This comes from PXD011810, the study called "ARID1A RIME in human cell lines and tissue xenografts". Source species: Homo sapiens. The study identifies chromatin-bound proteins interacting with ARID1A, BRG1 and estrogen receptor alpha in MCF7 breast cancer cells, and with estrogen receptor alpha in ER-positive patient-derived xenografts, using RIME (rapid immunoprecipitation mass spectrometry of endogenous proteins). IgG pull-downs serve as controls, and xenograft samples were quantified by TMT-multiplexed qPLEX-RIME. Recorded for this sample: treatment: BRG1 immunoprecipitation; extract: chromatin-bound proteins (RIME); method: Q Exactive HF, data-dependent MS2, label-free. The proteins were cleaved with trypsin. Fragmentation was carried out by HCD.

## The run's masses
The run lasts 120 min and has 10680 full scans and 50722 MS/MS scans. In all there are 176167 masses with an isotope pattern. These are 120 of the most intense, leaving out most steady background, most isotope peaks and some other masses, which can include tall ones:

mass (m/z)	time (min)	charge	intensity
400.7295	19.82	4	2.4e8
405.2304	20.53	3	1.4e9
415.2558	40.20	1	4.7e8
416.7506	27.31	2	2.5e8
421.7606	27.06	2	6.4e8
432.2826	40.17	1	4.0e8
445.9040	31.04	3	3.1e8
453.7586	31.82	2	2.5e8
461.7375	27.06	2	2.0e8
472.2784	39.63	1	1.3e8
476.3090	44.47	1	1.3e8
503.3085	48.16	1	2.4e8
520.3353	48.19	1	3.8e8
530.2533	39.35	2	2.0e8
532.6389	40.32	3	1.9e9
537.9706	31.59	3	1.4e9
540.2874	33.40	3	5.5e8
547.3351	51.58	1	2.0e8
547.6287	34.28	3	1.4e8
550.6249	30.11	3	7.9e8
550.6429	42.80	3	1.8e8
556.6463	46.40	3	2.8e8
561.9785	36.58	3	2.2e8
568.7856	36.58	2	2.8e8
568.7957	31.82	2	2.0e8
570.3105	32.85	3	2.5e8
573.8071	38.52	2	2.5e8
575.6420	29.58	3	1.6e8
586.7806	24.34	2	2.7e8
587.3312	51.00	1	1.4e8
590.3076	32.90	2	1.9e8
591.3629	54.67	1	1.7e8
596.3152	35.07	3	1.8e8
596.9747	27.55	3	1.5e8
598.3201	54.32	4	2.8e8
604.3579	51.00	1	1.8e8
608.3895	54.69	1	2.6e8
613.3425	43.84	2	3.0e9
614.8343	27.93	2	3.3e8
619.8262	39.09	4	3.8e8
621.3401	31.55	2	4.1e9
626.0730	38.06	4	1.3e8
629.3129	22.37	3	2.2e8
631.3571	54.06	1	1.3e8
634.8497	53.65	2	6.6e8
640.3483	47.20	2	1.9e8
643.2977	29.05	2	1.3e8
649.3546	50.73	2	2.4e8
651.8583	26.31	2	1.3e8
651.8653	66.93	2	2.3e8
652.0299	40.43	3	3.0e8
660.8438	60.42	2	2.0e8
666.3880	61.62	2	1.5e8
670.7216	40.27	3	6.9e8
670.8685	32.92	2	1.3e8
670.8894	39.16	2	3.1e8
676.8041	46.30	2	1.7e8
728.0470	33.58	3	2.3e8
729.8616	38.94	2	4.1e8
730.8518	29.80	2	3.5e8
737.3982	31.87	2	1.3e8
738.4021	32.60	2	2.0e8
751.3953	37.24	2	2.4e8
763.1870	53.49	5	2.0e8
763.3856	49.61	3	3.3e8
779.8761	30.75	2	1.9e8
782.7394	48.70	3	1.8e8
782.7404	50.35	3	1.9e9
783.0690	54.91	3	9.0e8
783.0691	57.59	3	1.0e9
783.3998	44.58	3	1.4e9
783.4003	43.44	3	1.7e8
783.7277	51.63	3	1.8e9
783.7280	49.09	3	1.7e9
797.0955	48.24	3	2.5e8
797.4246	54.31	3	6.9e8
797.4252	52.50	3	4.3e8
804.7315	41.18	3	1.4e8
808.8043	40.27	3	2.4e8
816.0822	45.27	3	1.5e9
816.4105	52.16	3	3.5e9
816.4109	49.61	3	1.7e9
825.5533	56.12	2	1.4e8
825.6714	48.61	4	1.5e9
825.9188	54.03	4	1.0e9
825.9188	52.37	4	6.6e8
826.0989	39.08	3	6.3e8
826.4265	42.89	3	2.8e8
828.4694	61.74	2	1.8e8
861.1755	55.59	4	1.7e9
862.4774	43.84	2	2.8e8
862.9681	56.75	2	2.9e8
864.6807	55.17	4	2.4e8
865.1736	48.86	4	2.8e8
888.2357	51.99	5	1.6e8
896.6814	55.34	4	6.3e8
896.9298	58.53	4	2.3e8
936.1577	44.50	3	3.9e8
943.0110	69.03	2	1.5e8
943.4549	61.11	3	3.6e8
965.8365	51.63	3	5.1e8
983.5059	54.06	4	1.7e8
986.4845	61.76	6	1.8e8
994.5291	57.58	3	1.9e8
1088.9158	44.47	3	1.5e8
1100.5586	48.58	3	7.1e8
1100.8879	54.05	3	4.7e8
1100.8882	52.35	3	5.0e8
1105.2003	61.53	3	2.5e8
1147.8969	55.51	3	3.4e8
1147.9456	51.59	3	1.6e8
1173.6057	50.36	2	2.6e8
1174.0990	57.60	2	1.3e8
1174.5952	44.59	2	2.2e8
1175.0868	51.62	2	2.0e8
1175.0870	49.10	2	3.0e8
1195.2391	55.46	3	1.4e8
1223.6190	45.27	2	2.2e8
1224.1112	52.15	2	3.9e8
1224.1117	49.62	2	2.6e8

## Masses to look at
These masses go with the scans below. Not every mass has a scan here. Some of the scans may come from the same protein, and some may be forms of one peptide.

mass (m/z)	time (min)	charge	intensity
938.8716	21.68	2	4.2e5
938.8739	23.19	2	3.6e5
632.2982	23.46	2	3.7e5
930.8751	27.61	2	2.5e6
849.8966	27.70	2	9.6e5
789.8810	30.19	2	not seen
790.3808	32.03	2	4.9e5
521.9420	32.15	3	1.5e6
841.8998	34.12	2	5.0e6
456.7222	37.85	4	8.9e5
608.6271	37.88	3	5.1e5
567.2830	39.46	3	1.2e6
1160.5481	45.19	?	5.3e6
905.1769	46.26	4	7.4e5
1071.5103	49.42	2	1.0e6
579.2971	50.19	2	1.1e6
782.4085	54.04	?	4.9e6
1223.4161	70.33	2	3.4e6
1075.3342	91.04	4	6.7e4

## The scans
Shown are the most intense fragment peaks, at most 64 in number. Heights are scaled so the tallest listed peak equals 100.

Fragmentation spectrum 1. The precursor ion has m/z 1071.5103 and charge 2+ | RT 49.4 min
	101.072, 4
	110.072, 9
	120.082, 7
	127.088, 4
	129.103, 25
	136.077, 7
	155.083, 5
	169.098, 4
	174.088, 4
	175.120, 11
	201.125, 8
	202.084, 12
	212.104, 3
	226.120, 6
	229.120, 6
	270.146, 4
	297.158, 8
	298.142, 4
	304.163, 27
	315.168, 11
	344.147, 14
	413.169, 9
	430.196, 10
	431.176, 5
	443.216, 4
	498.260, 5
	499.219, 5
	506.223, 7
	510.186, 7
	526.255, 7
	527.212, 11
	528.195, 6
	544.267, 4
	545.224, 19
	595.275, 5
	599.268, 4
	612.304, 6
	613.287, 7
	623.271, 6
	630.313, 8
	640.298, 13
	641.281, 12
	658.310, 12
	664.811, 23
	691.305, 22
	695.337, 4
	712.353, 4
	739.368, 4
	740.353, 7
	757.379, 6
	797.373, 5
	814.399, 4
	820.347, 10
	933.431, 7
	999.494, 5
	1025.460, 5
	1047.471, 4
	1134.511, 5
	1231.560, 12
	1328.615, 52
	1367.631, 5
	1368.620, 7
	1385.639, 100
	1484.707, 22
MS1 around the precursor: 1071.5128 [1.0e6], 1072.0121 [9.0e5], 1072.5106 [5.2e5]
Fragment annotation: 1385.639 = y_13; 1328.615 = y_12; 304.163 = y_2; 664.811 = y_12++; 691.305 = y_6; 1484.707 = y_14; 545.224 = b_5; 344.147 = internal-LDD; 640.298 = b_6-H2O; 658.310 = b_6; 202.084 = b_2; 641.281 = b_6-NH3; 1231.560 = y_11; 315.168 = b_3; 527.212 = b_5-H2O; 175.120 = y_1; 820.347 = y_7; 430.196 = b_4; 413.169 = b_4-NH3; 297.158 = b_3-H2O; 630.313 = a_6; 201.125 = internal-SL; 1368.620 = y_13-NH3; 740.353 = b_7-NH3; 506.223 = y_4; 933.431 = y_8; 528.195 = b_5-NH3; 229.120 = internal-LD; 757.379 = b_7; 431.176 = internal-SLDD; 1134.511 = y_10; 1367.631 = y_13-H2O; 797.373 = b_8-NH3; 155.083 = internal-GP; 443.216 = internal-DDLV; 298.142 = b_3-NH3; 101.072 = immonium Q; 739.368 = b_7-H2O; 1047.471 = y_9; 127.088 = internal-GP-CO; 174.088 = a_2; 814.399 = b_8
Leading candidate: NSLDDLVGPPSNLEGQSDER
Match confidence: near certain, 99%

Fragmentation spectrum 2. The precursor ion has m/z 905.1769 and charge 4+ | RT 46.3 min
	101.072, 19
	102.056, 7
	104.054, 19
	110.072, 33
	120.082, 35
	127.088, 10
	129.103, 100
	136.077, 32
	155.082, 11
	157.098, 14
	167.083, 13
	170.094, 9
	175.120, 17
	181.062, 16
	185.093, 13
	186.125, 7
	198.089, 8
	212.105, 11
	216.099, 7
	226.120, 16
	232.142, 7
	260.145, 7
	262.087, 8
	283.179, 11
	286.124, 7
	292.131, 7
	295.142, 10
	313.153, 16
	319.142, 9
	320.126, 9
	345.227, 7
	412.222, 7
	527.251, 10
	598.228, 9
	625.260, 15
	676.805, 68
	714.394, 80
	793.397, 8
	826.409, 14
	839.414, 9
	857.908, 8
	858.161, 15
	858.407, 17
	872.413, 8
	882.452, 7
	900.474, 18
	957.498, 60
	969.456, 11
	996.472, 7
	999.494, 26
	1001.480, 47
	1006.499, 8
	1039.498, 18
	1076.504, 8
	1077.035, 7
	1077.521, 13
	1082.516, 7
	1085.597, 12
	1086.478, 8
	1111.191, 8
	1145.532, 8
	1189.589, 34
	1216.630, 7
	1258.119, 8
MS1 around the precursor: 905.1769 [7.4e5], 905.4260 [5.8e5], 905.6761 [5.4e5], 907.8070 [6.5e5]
Fragment annotation: 714.394 = y_7; 957.498 = y_9; 1001.480 = y_27+++; 1189.589 = y_22++; 110.072 = immonium H; 136.077 = immonium Y; 101.072 = immonium Q; 104.054 = immonium M; 900.474 = y_8; 1039.498 = y_28+++; 175.120 = y_1; 858.407 = y_31++++ 13C2; 313.153 = internal-PSQ; 858.161 = y_31++++ 13C; 625.260 = internal-PMMQH; 1085.597 = y_10; 295.142 = internal-PSQ-H2O; 598.228 = b_6-NH3; 1258.119 = y_23++; 857.908 = y_31++++; 793.397 = y_22+++; 1111.191 = y_30+++; 286.124 = b_3; 1216.630 = y_11; 102.056 = immonium E; 1077.035 = y_20++
Leading candidate: MGPSQNPMMQHPQAASIYQSSEMKGWPSGNLAR selected as M+1
Match confidence: very likely, 85%
Could also be: none of these, long shot, 15%

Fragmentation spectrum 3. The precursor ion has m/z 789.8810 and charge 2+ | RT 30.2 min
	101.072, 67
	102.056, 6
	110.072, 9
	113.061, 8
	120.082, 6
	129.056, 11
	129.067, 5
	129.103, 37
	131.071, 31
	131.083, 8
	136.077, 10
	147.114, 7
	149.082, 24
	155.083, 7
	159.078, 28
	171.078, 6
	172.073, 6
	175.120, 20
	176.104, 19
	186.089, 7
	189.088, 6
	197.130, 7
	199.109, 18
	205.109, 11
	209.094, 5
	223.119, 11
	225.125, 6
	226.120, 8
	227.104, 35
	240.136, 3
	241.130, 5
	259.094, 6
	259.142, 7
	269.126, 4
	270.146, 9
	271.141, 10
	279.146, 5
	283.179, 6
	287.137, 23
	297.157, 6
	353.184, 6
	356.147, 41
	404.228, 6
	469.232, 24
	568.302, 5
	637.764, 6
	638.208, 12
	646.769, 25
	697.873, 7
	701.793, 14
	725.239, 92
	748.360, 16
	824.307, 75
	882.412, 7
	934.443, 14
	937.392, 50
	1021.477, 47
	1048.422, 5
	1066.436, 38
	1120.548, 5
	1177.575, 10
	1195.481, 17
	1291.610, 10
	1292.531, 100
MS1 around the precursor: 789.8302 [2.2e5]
Fragment annotation: 101.072 = immonium Q; 1021.477 = y_8; 175.120 = y_1; 748.360 = y_6; 934.443 = y_7; 1177.575 = y_10; 1291.610 = y_11; 270.146 = b_3-H2O; 102.056 = immonium E; 189.088 = b_2; 171.078 = b_2-H2O; 404.228 = y_3; 1120.548 = y_9
Leading candidate: STVNGVSWTNETQR
Match confidence: very likely, 90%

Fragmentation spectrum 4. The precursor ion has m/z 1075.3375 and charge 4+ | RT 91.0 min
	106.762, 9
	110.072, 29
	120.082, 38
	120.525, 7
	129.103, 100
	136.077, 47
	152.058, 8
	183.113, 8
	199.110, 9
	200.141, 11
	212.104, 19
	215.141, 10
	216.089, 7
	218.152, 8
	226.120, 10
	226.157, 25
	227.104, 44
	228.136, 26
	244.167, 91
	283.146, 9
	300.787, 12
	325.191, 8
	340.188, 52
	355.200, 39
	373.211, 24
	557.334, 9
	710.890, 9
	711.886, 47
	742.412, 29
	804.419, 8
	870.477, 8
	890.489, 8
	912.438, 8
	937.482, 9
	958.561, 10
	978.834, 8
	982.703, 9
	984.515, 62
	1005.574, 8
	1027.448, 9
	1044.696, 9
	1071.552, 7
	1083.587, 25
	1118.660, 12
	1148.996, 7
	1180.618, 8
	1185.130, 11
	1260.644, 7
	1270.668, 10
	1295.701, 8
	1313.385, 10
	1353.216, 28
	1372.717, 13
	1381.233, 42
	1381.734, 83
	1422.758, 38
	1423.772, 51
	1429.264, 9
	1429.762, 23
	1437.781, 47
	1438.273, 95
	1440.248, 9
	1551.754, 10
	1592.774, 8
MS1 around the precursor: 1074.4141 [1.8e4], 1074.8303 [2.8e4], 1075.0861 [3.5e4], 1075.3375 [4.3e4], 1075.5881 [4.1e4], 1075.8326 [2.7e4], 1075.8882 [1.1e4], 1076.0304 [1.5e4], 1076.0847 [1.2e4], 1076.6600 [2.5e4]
Fragment annotation: 129.103 = y_1-H2O; 1438.273 = b_27++; 244.167 = y_2; 1381.734 = b_26++; 984.515 = y_9; 340.188 = internal-IPE; 1423.772 = y_13 13C; 711.886 = y_13++; 227.104 = internal-PE; 1381.233 = y_26++; 355.200 = y_3-H2O; 1422.758 = y_13; 110.072 = immonium H; 742.412 = y_7; 1353.216 = b_25++; 226.157 = y_2-H2O; 1083.587 = y_10; 373.211 = y_3; 1429.762 = b_27-NH3++; 1372.717 = b_26-H2O++; 1118.660 = b_10; 215.141 = internal-TL; 1429.264 = b_27-H2O++; 557.334 = y_5; 199.110 = internal-PE-CO; 870.477 = y_8; 1005.574 = b_9; 804.419 = b_15++; 1295.701 = y_36+++
Leading candidate: ALLDQLHTLLSN(deam)TDATGLEEIDRALGIPELVNQGQALEPK selected as M+1
Match confidence: toss-up, 50%
Could also be: ALLDQLHTLLSNTDATGLEEIDRALGIPELVNQGQALEPK selected as M+2, toss-up, 40%
A deamidated peptide is hard to tell from a heavier isotope of the unmodified one.

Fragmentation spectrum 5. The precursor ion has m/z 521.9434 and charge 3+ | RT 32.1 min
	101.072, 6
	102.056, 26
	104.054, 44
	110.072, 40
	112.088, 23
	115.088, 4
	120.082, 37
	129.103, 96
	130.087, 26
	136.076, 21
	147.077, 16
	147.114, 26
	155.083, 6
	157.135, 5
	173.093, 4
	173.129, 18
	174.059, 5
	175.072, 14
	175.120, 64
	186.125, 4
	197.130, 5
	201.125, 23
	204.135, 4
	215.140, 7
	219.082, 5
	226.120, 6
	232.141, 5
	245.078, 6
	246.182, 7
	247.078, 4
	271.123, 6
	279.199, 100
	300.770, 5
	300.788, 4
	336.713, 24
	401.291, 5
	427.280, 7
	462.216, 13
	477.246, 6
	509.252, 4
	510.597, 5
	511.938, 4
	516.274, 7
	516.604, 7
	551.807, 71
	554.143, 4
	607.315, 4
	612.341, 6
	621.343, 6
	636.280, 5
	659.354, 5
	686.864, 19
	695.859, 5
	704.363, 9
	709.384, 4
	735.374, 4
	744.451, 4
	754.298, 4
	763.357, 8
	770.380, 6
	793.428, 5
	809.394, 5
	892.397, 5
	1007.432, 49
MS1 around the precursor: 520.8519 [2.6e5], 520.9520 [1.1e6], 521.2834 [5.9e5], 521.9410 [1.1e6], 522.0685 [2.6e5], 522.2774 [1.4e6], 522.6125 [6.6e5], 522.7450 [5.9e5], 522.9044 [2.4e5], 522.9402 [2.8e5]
Fragment annotation: 279.199 = y_4++; 551.807 = y_9++; 175.120 = y_1; 1007.432 = b_9; 104.054 = immonium M; 120.082 = immonium F; 102.056 = immonium E; 336.713 = y_5++; 112.088 = immonium R-NH3; 686.864 = y_11-NH3++; 147.077 = a_2; 175.072 = b_2; 462.216 = b_4; 763.357 = b_7; 427.280 = y_3-NH3; 621.343 = y_10-NH3++; 155.083 = internal-PG; 245.078 = internal-ED; 892.397 = b_8; 219.082 = internal-SM
Leading candidate: SSMRPGFEDIIRR
Match confidence: near certain, 99%

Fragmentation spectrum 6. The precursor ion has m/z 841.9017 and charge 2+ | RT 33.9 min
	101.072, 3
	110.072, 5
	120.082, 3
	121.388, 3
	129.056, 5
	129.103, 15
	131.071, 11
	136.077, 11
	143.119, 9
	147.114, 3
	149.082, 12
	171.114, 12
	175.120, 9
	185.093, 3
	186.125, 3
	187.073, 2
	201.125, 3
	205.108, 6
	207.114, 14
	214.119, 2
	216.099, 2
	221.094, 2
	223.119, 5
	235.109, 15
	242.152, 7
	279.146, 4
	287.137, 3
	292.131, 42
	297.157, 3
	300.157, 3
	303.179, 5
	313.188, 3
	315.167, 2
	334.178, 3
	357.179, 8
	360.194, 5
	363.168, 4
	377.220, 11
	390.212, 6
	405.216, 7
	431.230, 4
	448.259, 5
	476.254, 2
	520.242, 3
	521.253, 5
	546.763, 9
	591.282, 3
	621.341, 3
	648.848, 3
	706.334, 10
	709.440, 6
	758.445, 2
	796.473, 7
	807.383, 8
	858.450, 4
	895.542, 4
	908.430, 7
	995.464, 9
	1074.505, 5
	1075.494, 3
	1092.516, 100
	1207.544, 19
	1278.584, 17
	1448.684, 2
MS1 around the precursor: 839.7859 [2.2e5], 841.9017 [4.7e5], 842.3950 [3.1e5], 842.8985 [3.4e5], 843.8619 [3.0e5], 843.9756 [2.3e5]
Fragment annotation: 1092.516 = y_11; 292.131 = b_3; 1207.544 = y_12; 1278.584 = y_13; 235.109 = b_2; 207.114 = a_2; 171.114 = internal-GL; 136.077 = immonium Y; 377.220 = a_4; 706.334 = y_7; 175.120 = y_1; 143.119 = internal-GL-CO; 546.763 = y_11++; 995.464 = y_10; 357.179 = internal-GLAD; 807.383 = y_8; 908.430 = y_9; 242.152 = internal-GLA; 405.216 = b_4; 390.212 = y_4; 448.259 = a_5; 303.179 = y_3; 521.253 = y_5; 1074.505 = y_11-H2O; 185.093 = internal-PS; 1075.494 = y_11-NH3; 334.178 = internal-YGL; 101.072 = immonium Q; 287.137 = internal-TGQ; 300.157 = internal-LAD; 591.282 = b_6; 187.073 = internal-AD; 476.254 = b_5; 216.099 = internal-SGA; 1448.684 = y_15; 221.094 = internal-YG
Leading candidate: AYGLADPSTTGQMSGAR
Match confidence: near certain, 99%

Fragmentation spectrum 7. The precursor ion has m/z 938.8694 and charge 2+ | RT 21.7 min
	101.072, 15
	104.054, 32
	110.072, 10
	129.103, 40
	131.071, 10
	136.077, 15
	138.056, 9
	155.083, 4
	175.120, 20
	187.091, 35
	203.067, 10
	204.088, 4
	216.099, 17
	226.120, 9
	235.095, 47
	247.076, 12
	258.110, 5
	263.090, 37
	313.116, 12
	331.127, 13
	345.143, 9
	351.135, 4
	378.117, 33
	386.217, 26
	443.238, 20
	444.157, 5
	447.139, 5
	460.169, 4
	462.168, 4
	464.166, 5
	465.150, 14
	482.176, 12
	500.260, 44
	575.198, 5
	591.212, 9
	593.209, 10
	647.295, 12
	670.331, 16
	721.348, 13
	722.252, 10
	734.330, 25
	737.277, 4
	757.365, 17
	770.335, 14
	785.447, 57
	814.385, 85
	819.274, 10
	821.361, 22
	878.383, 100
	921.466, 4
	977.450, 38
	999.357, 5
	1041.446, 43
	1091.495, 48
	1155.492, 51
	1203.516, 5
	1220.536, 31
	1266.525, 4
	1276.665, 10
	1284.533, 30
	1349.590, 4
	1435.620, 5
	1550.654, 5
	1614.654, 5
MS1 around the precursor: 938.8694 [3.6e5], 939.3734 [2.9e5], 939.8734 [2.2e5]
Fragment annotation: 878.383 = y_9; 814.385 = y_9-CH4SO; 1155.492 = y_11; 1091.495 = y_11-CH4SO; 235.095 = a_2; 500.260 = y_5; 1041.446 = y_10; 977.450 = y_10-CH4SO; 263.090 = b_2; 378.117 = b_3; 104.054 = immonium M; 1220.536 = y_12-CH4SO; 1284.533 = y_12; 386.217 = y_3; 734.330 = y_7; 821.361 = y_8; 443.238 = y_4; 175.120 = y_1; 757.365 = y_8-CH4SO; 216.099 = internal-SQ; 670.331 = y_7-CH4SO; 101.072 = immonium Q; 136.077 = immonium Y; 465.150 = b_4; 331.127 = internal-DSQ; 647.295 = y_6; 313.116 = internal-DSQ-H2O; 247.076 = internal-MD; 203.067 = internal-DS; 593.209 = b_5; 722.252 = b_6; 819.274 = b_7-NH3; 345.143 = internal-SQE; 258.110 = internal-QE; 575.198 = b_5-H2O; 999.357 = b_8; 1550.654 = y_15-CH4SO; 447.139 = b_4-H2O; 1614.654 = y_15; 1435.620 = y_14-CH4SO; 1266.525 = y_12-H2O; 462.168 = internal-MDSQ; 460.169 = internal-DSQE; 155.083 = internal-GP
Leading candidate: MMDSQENYGSSM(ox)GGPNR
Match confidence: near certain, 99%

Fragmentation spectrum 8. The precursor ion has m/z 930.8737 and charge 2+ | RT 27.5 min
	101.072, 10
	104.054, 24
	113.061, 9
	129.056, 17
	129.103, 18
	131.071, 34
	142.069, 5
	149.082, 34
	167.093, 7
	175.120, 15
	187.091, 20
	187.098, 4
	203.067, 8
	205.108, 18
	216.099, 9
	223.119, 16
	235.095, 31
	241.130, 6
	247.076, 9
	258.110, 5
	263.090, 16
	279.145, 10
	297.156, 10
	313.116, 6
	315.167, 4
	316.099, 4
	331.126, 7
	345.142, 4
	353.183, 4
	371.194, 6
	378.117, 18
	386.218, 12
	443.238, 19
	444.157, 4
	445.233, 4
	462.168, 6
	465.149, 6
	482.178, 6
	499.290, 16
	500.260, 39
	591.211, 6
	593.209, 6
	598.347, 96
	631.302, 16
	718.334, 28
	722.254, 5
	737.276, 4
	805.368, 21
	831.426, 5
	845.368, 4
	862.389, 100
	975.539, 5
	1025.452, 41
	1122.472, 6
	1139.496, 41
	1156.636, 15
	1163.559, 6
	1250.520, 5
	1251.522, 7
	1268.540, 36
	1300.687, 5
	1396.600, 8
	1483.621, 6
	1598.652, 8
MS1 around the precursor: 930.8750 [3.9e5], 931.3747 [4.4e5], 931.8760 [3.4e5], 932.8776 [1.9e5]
Against scan 7, this peptide measures about 15.99 Da lighter. Shared peaks include scan 7's b_3, b_4, b_5, b_6, y_1, y_3, y_4 and y_5. Moved by the same mass: that scan's y_6 to 631.302, y_7 to 718.334, y_8 to 805.368, y_9 to 862.389, y_10 to 1025.452.
Fragment annotation: 862.389 = y_9; 1025.452 = y_10; 1139.496 = y_11; 500.260 = y_5; 1268.540 = y_12; 235.095 = a_2; 718.334 = y_7; 104.054 = immonium M; 805.368 = y_8; 443.238 = y_4; 378.117 = b_3; 631.302 = y_6; 263.090 = b_2; 175.120 = y_1; 386.218 = y_3; 101.072 = immonium Q; 247.076 = internal-MD; 216.099 = internal-SQ; 1598.652 = y_15; 1396.600 = y_13; 203.067 = internal-DS; 331.126 = internal-DSQ; 1251.522 = y_12-NH3; 593.209 = b_5; 1483.621 = y_14; 313.116 = internal-DSQ-H2O; 462.168 = internal-MDSQ; 465.149 = b_4; 1122.472 = y_11-NH3; 258.110 = internal-QE; 722.254 = b_6; 1250.520 = y_12-H2O; 845.368 = y_9-NH3; 345.142 = internal-SQE
Leading candidate: MMDSQENYGSSMGGPNR
Match confidence: near certain, 99%

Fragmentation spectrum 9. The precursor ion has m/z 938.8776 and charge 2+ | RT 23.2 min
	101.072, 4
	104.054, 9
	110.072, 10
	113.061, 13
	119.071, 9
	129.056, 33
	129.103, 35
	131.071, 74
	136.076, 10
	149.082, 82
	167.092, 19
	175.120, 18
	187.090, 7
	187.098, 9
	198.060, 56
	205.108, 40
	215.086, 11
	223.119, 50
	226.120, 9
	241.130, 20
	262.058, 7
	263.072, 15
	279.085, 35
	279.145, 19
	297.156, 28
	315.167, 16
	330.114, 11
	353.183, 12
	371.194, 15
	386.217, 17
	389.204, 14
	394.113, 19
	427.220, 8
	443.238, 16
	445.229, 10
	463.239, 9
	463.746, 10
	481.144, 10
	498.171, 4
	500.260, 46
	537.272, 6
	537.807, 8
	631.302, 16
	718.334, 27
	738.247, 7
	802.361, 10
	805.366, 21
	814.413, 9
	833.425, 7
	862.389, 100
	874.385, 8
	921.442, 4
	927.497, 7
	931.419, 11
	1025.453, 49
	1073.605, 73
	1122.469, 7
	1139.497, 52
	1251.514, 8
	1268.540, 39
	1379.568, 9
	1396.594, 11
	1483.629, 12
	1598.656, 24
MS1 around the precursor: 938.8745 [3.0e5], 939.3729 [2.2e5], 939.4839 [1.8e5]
The same precursor as scan 7, but 2 min later. A modification may sit on another residue here, which would move the fragments between the two sites. Shared peaks include that scan's y_1, y_3, y_4 and y_5.
Fragment annotation: 862.389 = y_9; 1139.497 = y_11; 1025.453 = y_10; 500.260 = y_5; 1268.540 = y_12; 279.085 = b_2; 718.334 = y_7; 1598.656 = y_15; 805.366 = y_8; 394.113 = b_3; 175.120 = y_1; 386.217 = y_3; 443.238 = y_4; 631.302 = y_6; 263.072 = internal-M(ox)D; 1483.629 = y_14; 330.114 = b_3-CH4SO; 1396.594 = y_13; 215.086 = b_2-CH4SO; 481.144 = b_4; 136.076 = immonium Y; 104.054 = immonium M; 1379.568 = y_13-NH3; 1251.514 = y_12-NH3; 738.247 = b_6; 1122.469 = y_11-NH3; 101.072 = immonium Q
Leading candidate: MM(ox)DSQENYGSSMGGPNR
Match confidence: likely, 75%
Could also be: M(ox)MDSQENYGSSMGGPNR, long shot, 20%
The doubt is over which residue is modified.

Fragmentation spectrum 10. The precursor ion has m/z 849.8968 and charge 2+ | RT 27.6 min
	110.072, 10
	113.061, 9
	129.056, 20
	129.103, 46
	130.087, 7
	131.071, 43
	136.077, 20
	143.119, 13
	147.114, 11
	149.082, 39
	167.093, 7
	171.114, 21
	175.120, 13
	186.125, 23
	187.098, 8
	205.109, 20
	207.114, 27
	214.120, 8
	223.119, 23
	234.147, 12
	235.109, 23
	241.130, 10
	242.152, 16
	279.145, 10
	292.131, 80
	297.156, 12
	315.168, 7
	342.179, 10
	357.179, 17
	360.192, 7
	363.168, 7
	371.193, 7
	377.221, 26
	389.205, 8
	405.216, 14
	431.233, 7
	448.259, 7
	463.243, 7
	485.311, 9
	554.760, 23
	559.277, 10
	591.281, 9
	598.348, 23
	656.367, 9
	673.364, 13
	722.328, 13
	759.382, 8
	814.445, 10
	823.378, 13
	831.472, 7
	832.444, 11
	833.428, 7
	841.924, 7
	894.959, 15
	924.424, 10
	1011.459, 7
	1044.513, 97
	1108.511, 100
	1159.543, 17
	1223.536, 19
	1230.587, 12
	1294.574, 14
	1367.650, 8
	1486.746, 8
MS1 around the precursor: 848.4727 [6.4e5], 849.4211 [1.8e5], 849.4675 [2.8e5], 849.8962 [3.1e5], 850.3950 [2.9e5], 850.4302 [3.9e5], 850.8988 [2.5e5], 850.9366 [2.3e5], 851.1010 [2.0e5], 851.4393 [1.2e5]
Relative to scan 6, this peptide measures about 15.99 Da heavier. Recurring here: that scan's b_2, b_3, b_4, b_6 and y_1. Shifted by that mass: that scan's y_7 to 722.328, y_8 to 823.378, y_9 to 924.424, y_10 to 1011.459, y_11 to 1108.511.
Fragment annotation: 1108.511 = y_11; 1044.513 = y_11-CH4SO; 292.131 = b_3; 207.114 = a_2; 377.221 = a_4; 554.760 = y_11++; 235.109 = b_2; 136.077 = immonium Y; 1223.536 = y_12; 357.179 = internal-GLAD; 1159.543 = y_12-CH4SO; 242.152 = internal-GLA; 1294.574 = y_13; 405.216 = b_4; 722.328 = y_7; 175.120 = y_1; 823.378 = y_8; 924.424 = y_9; 591.281 = b_6; 759.382 = y_8-CH4SO; 1011.459 = y_10
Leading candidate: AYGLADPSTTGQM(ox)SGAR
Match confidence: near certain, 99%

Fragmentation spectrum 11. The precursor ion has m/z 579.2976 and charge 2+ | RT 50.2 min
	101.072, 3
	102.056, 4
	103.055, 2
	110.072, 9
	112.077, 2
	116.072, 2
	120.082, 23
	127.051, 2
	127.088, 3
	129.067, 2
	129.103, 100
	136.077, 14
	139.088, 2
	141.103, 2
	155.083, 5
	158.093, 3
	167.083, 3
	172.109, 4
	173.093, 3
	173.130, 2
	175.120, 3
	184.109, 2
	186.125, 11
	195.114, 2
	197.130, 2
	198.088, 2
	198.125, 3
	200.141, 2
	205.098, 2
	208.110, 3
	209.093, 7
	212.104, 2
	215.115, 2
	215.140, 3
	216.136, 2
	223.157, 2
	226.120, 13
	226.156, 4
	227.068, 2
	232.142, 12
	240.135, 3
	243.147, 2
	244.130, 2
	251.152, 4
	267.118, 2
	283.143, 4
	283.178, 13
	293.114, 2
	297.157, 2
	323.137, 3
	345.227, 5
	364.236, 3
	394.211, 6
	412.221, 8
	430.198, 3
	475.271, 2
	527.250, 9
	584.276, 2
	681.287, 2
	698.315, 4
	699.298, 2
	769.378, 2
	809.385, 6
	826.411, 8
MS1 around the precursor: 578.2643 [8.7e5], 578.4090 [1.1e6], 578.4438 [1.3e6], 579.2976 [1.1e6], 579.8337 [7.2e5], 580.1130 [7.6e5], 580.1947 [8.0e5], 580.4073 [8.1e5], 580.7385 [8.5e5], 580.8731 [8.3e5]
Fragment annotation: 232.142 = y_2; 102.056 = immonium E; 101.072 = a_2; 175.120 = y_1; 430.198 = b_5; 158.093 = y_1-NH3; 584.276 = b_7; 215.115 = y_2-NH3; 212.104 = b_3-H2O; 129.067 = b_2
Leading candidate: AGTEAGPGARGGR selected as M+1
Match confidence: toss-up, 50%
Could also be: none of these, toss-up, 50%

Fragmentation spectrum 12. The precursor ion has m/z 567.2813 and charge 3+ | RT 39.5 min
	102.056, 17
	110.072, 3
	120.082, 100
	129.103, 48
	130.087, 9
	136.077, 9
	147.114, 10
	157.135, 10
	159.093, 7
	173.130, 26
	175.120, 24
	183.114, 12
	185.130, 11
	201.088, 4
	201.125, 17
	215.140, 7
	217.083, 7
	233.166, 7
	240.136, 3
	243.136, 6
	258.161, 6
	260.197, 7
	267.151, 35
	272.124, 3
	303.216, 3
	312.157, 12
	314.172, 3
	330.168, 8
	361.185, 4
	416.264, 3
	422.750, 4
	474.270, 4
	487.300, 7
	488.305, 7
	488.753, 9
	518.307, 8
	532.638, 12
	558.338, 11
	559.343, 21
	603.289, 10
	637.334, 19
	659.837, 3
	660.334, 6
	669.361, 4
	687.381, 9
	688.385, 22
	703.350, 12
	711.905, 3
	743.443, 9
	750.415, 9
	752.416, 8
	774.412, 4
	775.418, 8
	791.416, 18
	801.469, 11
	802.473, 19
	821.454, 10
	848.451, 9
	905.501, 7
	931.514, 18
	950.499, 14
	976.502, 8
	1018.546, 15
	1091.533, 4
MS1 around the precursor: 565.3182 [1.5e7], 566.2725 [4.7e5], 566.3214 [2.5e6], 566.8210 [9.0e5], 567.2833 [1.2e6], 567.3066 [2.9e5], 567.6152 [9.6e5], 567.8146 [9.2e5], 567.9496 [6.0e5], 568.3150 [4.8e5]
Fragment annotation: 120.082 = immonium F; 267.151 = a_2; 175.120 = y_1; 791.416 = y_6; 703.350 = y_12++; 603.289 = y_10++; 488.753 = y_8++; 518.307 = y_4; 976.502 = y_8; 159.093 = immonium W; 1091.533 = y_9; 659.837 = y_11++; 303.216 = y_2
Leading candidate: FFSLNDGQSWSQKR
Match confidence: near certain, 99%

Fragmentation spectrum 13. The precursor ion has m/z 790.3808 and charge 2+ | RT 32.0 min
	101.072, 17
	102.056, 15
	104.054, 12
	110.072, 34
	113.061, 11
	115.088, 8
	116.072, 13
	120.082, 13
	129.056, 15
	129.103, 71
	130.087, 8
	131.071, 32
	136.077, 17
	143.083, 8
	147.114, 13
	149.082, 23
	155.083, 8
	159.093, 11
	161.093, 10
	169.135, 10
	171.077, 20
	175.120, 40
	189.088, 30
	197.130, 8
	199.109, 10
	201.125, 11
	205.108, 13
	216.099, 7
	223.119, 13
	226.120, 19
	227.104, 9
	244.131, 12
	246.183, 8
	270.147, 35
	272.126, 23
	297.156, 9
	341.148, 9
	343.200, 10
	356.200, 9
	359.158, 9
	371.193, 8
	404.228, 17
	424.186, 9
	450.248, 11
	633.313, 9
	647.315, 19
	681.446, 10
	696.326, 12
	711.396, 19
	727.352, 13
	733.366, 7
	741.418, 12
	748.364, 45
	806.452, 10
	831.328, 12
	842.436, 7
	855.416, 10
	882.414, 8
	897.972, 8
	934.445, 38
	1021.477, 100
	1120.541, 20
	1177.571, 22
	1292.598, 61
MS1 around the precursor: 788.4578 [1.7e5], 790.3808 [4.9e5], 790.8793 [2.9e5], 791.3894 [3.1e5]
Against scan 3, this peptide measures about 1.00 Da heavier. The peaks in common include scan 3's b_2, y_1, y_3, y_6, y_7, y_8, y_9 and y_10. Shifted by that mass: scan 3's y_11 to 1292.598.
Fragment annotation: 1021.477 = y_8; 1292.598 = y_11; 748.364 = y_6; 175.120 = y_1; 934.445 = y_7; 270.147 = b_3-H2O; 189.088 = b_2; 272.126 = internal-VN(deam)G; 1177.571 = y_10; 171.077 = b_2-H2O; 1120.541 = y_9; 226.120 = internal-GVS-H2O; 647.315 = y_5; 404.228 = y_3; 101.072 = immonium Q; 102.056 = immonium E; 244.131 = internal-GVS; 159.093 = immonium W; 201.125 = internal-TV; 161.093 = a_2; 359.158 = internal-ETQ; 341.148 = internal-ETQ-H2O; 371.193 = internal-VN(deam)GV; 216.099 = internal-TN
Leading candidate: STVN(deam)GVSWTNETQR
Match confidence: near certain, 99%

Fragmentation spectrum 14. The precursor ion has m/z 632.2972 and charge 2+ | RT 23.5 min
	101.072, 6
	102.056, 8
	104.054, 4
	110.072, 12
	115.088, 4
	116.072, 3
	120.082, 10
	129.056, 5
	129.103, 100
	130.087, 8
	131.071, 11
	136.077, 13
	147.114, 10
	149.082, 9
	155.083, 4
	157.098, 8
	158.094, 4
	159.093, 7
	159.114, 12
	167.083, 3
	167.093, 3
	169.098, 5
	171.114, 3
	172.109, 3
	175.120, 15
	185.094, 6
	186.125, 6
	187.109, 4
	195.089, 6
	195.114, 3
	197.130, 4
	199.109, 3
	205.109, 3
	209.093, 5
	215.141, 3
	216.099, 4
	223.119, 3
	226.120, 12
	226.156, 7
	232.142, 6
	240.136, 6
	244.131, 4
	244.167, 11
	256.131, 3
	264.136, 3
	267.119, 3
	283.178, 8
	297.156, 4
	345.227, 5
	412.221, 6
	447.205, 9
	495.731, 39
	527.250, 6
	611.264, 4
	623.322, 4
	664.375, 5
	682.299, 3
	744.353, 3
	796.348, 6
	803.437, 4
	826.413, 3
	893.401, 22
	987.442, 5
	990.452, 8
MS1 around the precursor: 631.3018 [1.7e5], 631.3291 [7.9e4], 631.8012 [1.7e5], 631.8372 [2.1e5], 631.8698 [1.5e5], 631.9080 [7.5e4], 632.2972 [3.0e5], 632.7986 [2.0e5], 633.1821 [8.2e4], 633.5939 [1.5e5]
Fragment annotation: 495.731 = y_9++; 893.401 = y_8; 175.120 = y_1; 159.114 = a_2; 447.205 = y_8++; 990.452 = y_9; 796.348 = y_7; 169.098 = b_2-H2O; 611.264 = y_5; 187.109 = b_2; 104.054 = immonium M; 158.094 = y_1-NH3; 256.131 = b_3-H2O; 682.299 = y_6
Leading candidate: VSSPPNAMMSSR
Match confidence: near certain, 99%

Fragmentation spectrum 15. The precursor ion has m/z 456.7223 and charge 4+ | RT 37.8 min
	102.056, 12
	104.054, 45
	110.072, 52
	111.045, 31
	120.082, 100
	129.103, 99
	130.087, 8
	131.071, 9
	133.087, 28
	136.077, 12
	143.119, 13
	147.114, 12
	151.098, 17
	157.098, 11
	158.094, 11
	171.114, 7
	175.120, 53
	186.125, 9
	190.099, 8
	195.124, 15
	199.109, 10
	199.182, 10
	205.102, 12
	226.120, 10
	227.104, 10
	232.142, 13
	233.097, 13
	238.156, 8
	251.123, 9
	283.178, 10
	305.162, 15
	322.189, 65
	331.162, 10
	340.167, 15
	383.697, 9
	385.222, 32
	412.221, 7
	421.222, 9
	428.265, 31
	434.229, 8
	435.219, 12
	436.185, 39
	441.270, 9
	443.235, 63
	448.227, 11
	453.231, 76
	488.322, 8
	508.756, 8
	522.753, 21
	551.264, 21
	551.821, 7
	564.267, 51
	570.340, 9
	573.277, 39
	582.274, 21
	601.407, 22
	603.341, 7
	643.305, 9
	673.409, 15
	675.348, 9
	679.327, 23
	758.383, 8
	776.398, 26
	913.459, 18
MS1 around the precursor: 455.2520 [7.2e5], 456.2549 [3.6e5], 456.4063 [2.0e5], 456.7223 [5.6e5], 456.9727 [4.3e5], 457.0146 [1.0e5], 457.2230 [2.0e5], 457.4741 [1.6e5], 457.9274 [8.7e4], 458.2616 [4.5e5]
Fragment annotation: 120.082 = immonium F; 453.231 = y_3; 322.189 = y_2; 175.120 = y_1; 110.072 = immonium H; 564.267 = y_4-H2O; 104.054 = immonium M; 573.277 = b_9++; 776.398 = b_6; 679.327 = y_5; 522.753 = b_8++; 582.274 = y_4; 913.459 = b_7; 305.162 = y_2-NH3; 340.167 = y_5++; 233.097 = internal-MT; 435.219 = y_3-H2O; 102.056 = immonium E; 205.102 = internal-MT-CO; 448.227 = b_7-H2O++; 158.094 = y_1-NH3; 199.109 = internal-TP; 227.104 = internal-PE; 331.162 = y_5-H2O++; 675.348 = b_5; 758.383 = b_6-H2O; 171.114 = internal-TP-CO
Leading candidate: FERLETHMTPEMFR
Match confidence: near certain, 99%

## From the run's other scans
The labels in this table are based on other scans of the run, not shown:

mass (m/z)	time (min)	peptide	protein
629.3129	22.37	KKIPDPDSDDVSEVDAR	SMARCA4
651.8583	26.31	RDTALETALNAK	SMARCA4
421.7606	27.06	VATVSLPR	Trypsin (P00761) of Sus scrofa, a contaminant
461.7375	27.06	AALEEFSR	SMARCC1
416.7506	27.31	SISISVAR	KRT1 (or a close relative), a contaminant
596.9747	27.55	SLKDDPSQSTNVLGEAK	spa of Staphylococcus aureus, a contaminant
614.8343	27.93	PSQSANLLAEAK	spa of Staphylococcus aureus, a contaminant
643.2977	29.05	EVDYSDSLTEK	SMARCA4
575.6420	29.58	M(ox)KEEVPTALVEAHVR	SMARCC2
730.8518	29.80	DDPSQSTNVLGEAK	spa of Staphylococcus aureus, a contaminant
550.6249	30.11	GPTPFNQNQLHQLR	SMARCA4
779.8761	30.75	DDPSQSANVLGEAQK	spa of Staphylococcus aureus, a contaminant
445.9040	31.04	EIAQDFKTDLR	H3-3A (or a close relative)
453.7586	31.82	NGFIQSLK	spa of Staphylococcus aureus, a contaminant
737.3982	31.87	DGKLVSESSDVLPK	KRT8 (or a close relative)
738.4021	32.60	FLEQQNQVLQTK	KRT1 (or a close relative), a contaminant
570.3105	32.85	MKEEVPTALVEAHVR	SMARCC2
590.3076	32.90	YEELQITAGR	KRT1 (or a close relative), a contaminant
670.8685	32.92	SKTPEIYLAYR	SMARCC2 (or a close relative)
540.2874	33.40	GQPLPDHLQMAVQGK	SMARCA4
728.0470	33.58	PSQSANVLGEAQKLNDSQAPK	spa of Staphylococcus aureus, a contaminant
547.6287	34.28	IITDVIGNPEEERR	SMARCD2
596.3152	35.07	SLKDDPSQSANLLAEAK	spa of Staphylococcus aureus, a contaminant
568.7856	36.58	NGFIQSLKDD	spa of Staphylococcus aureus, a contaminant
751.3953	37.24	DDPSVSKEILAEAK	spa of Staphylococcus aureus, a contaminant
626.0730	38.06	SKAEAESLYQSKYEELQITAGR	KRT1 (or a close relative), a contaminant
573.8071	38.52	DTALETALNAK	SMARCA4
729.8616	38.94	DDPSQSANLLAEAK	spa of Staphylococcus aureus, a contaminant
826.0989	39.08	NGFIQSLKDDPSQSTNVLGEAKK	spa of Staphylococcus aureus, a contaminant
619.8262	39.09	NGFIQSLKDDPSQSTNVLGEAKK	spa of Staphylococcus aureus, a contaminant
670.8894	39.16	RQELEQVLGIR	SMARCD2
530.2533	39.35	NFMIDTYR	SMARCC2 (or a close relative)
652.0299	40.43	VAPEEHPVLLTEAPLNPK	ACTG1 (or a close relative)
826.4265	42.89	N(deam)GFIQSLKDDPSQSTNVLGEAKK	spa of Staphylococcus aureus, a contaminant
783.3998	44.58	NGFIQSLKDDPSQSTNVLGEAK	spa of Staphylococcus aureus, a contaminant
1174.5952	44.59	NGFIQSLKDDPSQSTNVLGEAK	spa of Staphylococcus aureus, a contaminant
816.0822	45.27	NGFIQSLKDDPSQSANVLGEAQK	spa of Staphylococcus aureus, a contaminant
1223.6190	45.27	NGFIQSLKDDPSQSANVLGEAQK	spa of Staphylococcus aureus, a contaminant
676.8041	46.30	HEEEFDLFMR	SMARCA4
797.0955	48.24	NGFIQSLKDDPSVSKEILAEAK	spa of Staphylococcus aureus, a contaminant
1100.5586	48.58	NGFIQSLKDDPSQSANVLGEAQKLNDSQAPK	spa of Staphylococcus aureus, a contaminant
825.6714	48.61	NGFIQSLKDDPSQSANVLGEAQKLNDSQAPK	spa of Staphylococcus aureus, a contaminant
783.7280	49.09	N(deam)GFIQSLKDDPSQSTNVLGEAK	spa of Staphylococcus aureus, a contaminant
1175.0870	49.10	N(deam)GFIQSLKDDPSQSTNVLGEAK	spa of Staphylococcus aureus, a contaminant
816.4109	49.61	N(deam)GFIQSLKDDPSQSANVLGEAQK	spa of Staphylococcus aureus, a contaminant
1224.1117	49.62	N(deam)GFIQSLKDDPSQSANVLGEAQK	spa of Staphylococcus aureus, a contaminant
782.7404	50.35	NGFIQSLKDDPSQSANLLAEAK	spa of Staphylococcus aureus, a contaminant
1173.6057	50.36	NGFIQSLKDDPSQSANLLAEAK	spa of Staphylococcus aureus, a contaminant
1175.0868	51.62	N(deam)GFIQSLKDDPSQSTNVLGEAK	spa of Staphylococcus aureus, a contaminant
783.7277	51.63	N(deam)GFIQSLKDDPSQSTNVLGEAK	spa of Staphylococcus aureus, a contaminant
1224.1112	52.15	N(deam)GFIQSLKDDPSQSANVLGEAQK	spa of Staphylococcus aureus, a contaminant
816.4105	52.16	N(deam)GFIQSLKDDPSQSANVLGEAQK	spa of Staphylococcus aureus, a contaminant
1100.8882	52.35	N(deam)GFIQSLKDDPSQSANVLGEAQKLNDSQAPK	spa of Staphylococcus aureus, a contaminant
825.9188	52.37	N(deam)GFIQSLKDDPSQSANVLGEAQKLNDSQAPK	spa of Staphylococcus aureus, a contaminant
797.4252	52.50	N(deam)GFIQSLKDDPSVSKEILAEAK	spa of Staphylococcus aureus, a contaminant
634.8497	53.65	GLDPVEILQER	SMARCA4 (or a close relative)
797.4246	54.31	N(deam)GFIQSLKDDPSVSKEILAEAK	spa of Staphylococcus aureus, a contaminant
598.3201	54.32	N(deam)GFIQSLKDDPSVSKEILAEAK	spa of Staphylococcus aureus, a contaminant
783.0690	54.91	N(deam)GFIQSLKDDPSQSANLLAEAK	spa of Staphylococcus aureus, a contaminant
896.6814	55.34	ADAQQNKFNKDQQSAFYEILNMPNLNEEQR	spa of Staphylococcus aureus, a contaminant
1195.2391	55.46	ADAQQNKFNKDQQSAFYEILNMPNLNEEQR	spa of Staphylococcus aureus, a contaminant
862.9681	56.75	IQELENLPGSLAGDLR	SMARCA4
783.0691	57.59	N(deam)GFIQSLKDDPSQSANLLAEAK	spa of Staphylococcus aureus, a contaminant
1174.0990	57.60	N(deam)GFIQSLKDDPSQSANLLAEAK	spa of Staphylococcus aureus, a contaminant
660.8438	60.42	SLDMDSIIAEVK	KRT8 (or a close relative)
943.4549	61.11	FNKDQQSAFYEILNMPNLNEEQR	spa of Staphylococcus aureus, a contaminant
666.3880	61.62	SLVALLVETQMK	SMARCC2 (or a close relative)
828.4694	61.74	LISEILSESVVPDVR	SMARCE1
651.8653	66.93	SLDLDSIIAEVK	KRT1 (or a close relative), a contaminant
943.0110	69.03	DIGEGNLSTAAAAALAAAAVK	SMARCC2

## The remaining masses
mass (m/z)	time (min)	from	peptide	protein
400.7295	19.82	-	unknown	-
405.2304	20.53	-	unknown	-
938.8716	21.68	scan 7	MMDSQENYGSSM(ox)GGPNR	NCOA3
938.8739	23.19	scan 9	MM(ox)DSQENYGSSMGGPNR (site uncertain)	NCOA3
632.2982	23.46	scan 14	VSSPPNAMMSSR	NCOA3
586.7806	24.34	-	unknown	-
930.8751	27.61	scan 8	MMDSQENYGSSMGGPNR	NCOA3
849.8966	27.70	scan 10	AYGLADPSTTGQM(ox)SGAR	NCOA3
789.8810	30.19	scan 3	STVNGVSWTNETQR	NCOA3
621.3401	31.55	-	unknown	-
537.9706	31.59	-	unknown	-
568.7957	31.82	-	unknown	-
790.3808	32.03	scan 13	STVN(deam)GVSWTNETQR	NCOA3
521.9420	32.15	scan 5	SSMRPGFEDIIRR	NCOA3
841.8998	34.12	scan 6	AYGLADPSTTGQMSGAR	NCOA3
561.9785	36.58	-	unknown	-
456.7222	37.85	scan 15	FERLETHMTPEMFR	DHX9
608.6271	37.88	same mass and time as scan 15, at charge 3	FERLETHMTPEMFR	DHX9
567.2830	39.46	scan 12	FFSLNDGQSWSQKR	NCOA3
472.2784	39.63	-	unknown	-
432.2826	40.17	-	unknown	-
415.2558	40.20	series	likely an ethoxylated polymer, one of a series with steps of C2H4O	-
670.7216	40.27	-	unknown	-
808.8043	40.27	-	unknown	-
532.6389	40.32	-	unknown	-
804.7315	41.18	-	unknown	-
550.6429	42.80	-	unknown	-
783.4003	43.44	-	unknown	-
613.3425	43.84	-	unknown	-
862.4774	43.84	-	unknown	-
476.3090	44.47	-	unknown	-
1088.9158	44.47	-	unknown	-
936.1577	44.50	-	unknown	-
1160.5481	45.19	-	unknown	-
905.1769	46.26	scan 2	MGPSQNPMMQHPQAASIYQSSEMKGWPSGNLAR selected as M+1	NCOA3
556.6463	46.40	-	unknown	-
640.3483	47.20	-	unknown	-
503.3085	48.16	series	likely an ethoxylated polymer, one of a series with steps of C2H4O	-
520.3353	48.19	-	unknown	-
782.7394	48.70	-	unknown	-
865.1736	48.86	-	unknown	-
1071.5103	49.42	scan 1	NSLDDLVGPPSNLEGQSDER	NCOA3
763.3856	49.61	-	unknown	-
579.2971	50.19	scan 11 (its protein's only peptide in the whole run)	AGTEAGPGARGGR selected as M+1 (uncertain)	APC2, if the peptide is right (rests on one peptide)
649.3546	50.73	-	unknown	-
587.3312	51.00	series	likely an ethoxylated polymer, one of a series with steps of C2H4O	-
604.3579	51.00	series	likely an ethoxylated polymer, one of a series with steps of C2H4O	-
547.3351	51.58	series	likely an ethoxylated polymer, one of a series with steps of C2H4O	-
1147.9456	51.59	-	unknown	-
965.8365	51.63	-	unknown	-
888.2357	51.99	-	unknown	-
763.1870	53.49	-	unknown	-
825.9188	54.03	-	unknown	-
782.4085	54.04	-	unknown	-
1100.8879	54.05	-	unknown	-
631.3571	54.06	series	likely an ethoxylated polymer, one of a series with steps of C2H4O	-
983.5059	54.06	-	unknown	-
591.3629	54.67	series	likely an ethoxylated polymer, one of a series with steps of C2H4O	-
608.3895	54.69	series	likely an ethoxylated polymer, one of a series with steps of C2H4O	-
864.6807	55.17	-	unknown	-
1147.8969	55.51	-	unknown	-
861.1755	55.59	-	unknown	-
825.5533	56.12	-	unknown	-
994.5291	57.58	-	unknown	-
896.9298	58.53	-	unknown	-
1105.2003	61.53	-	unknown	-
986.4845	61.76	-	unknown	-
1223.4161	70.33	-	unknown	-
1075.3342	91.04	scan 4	ALLDQLHTLLSN(deam)TDATGLEEIDRALGIPELVNQGQALEPK selected as M+1 (uncertain)	NCOA3

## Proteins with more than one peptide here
- Scans 1, 2, 3, 4, 5, 6, 7, 8, 9, 10, 12, 13 and 14: 9 peptides of Nuclear receptor coactivator 3 (NCOA3, Q9Y6Q9). These scans cover residues 176-189, 287-299, 304-317, 416-432, 891-907, 1032-1091 and 1328-1372 of its 1424 residues.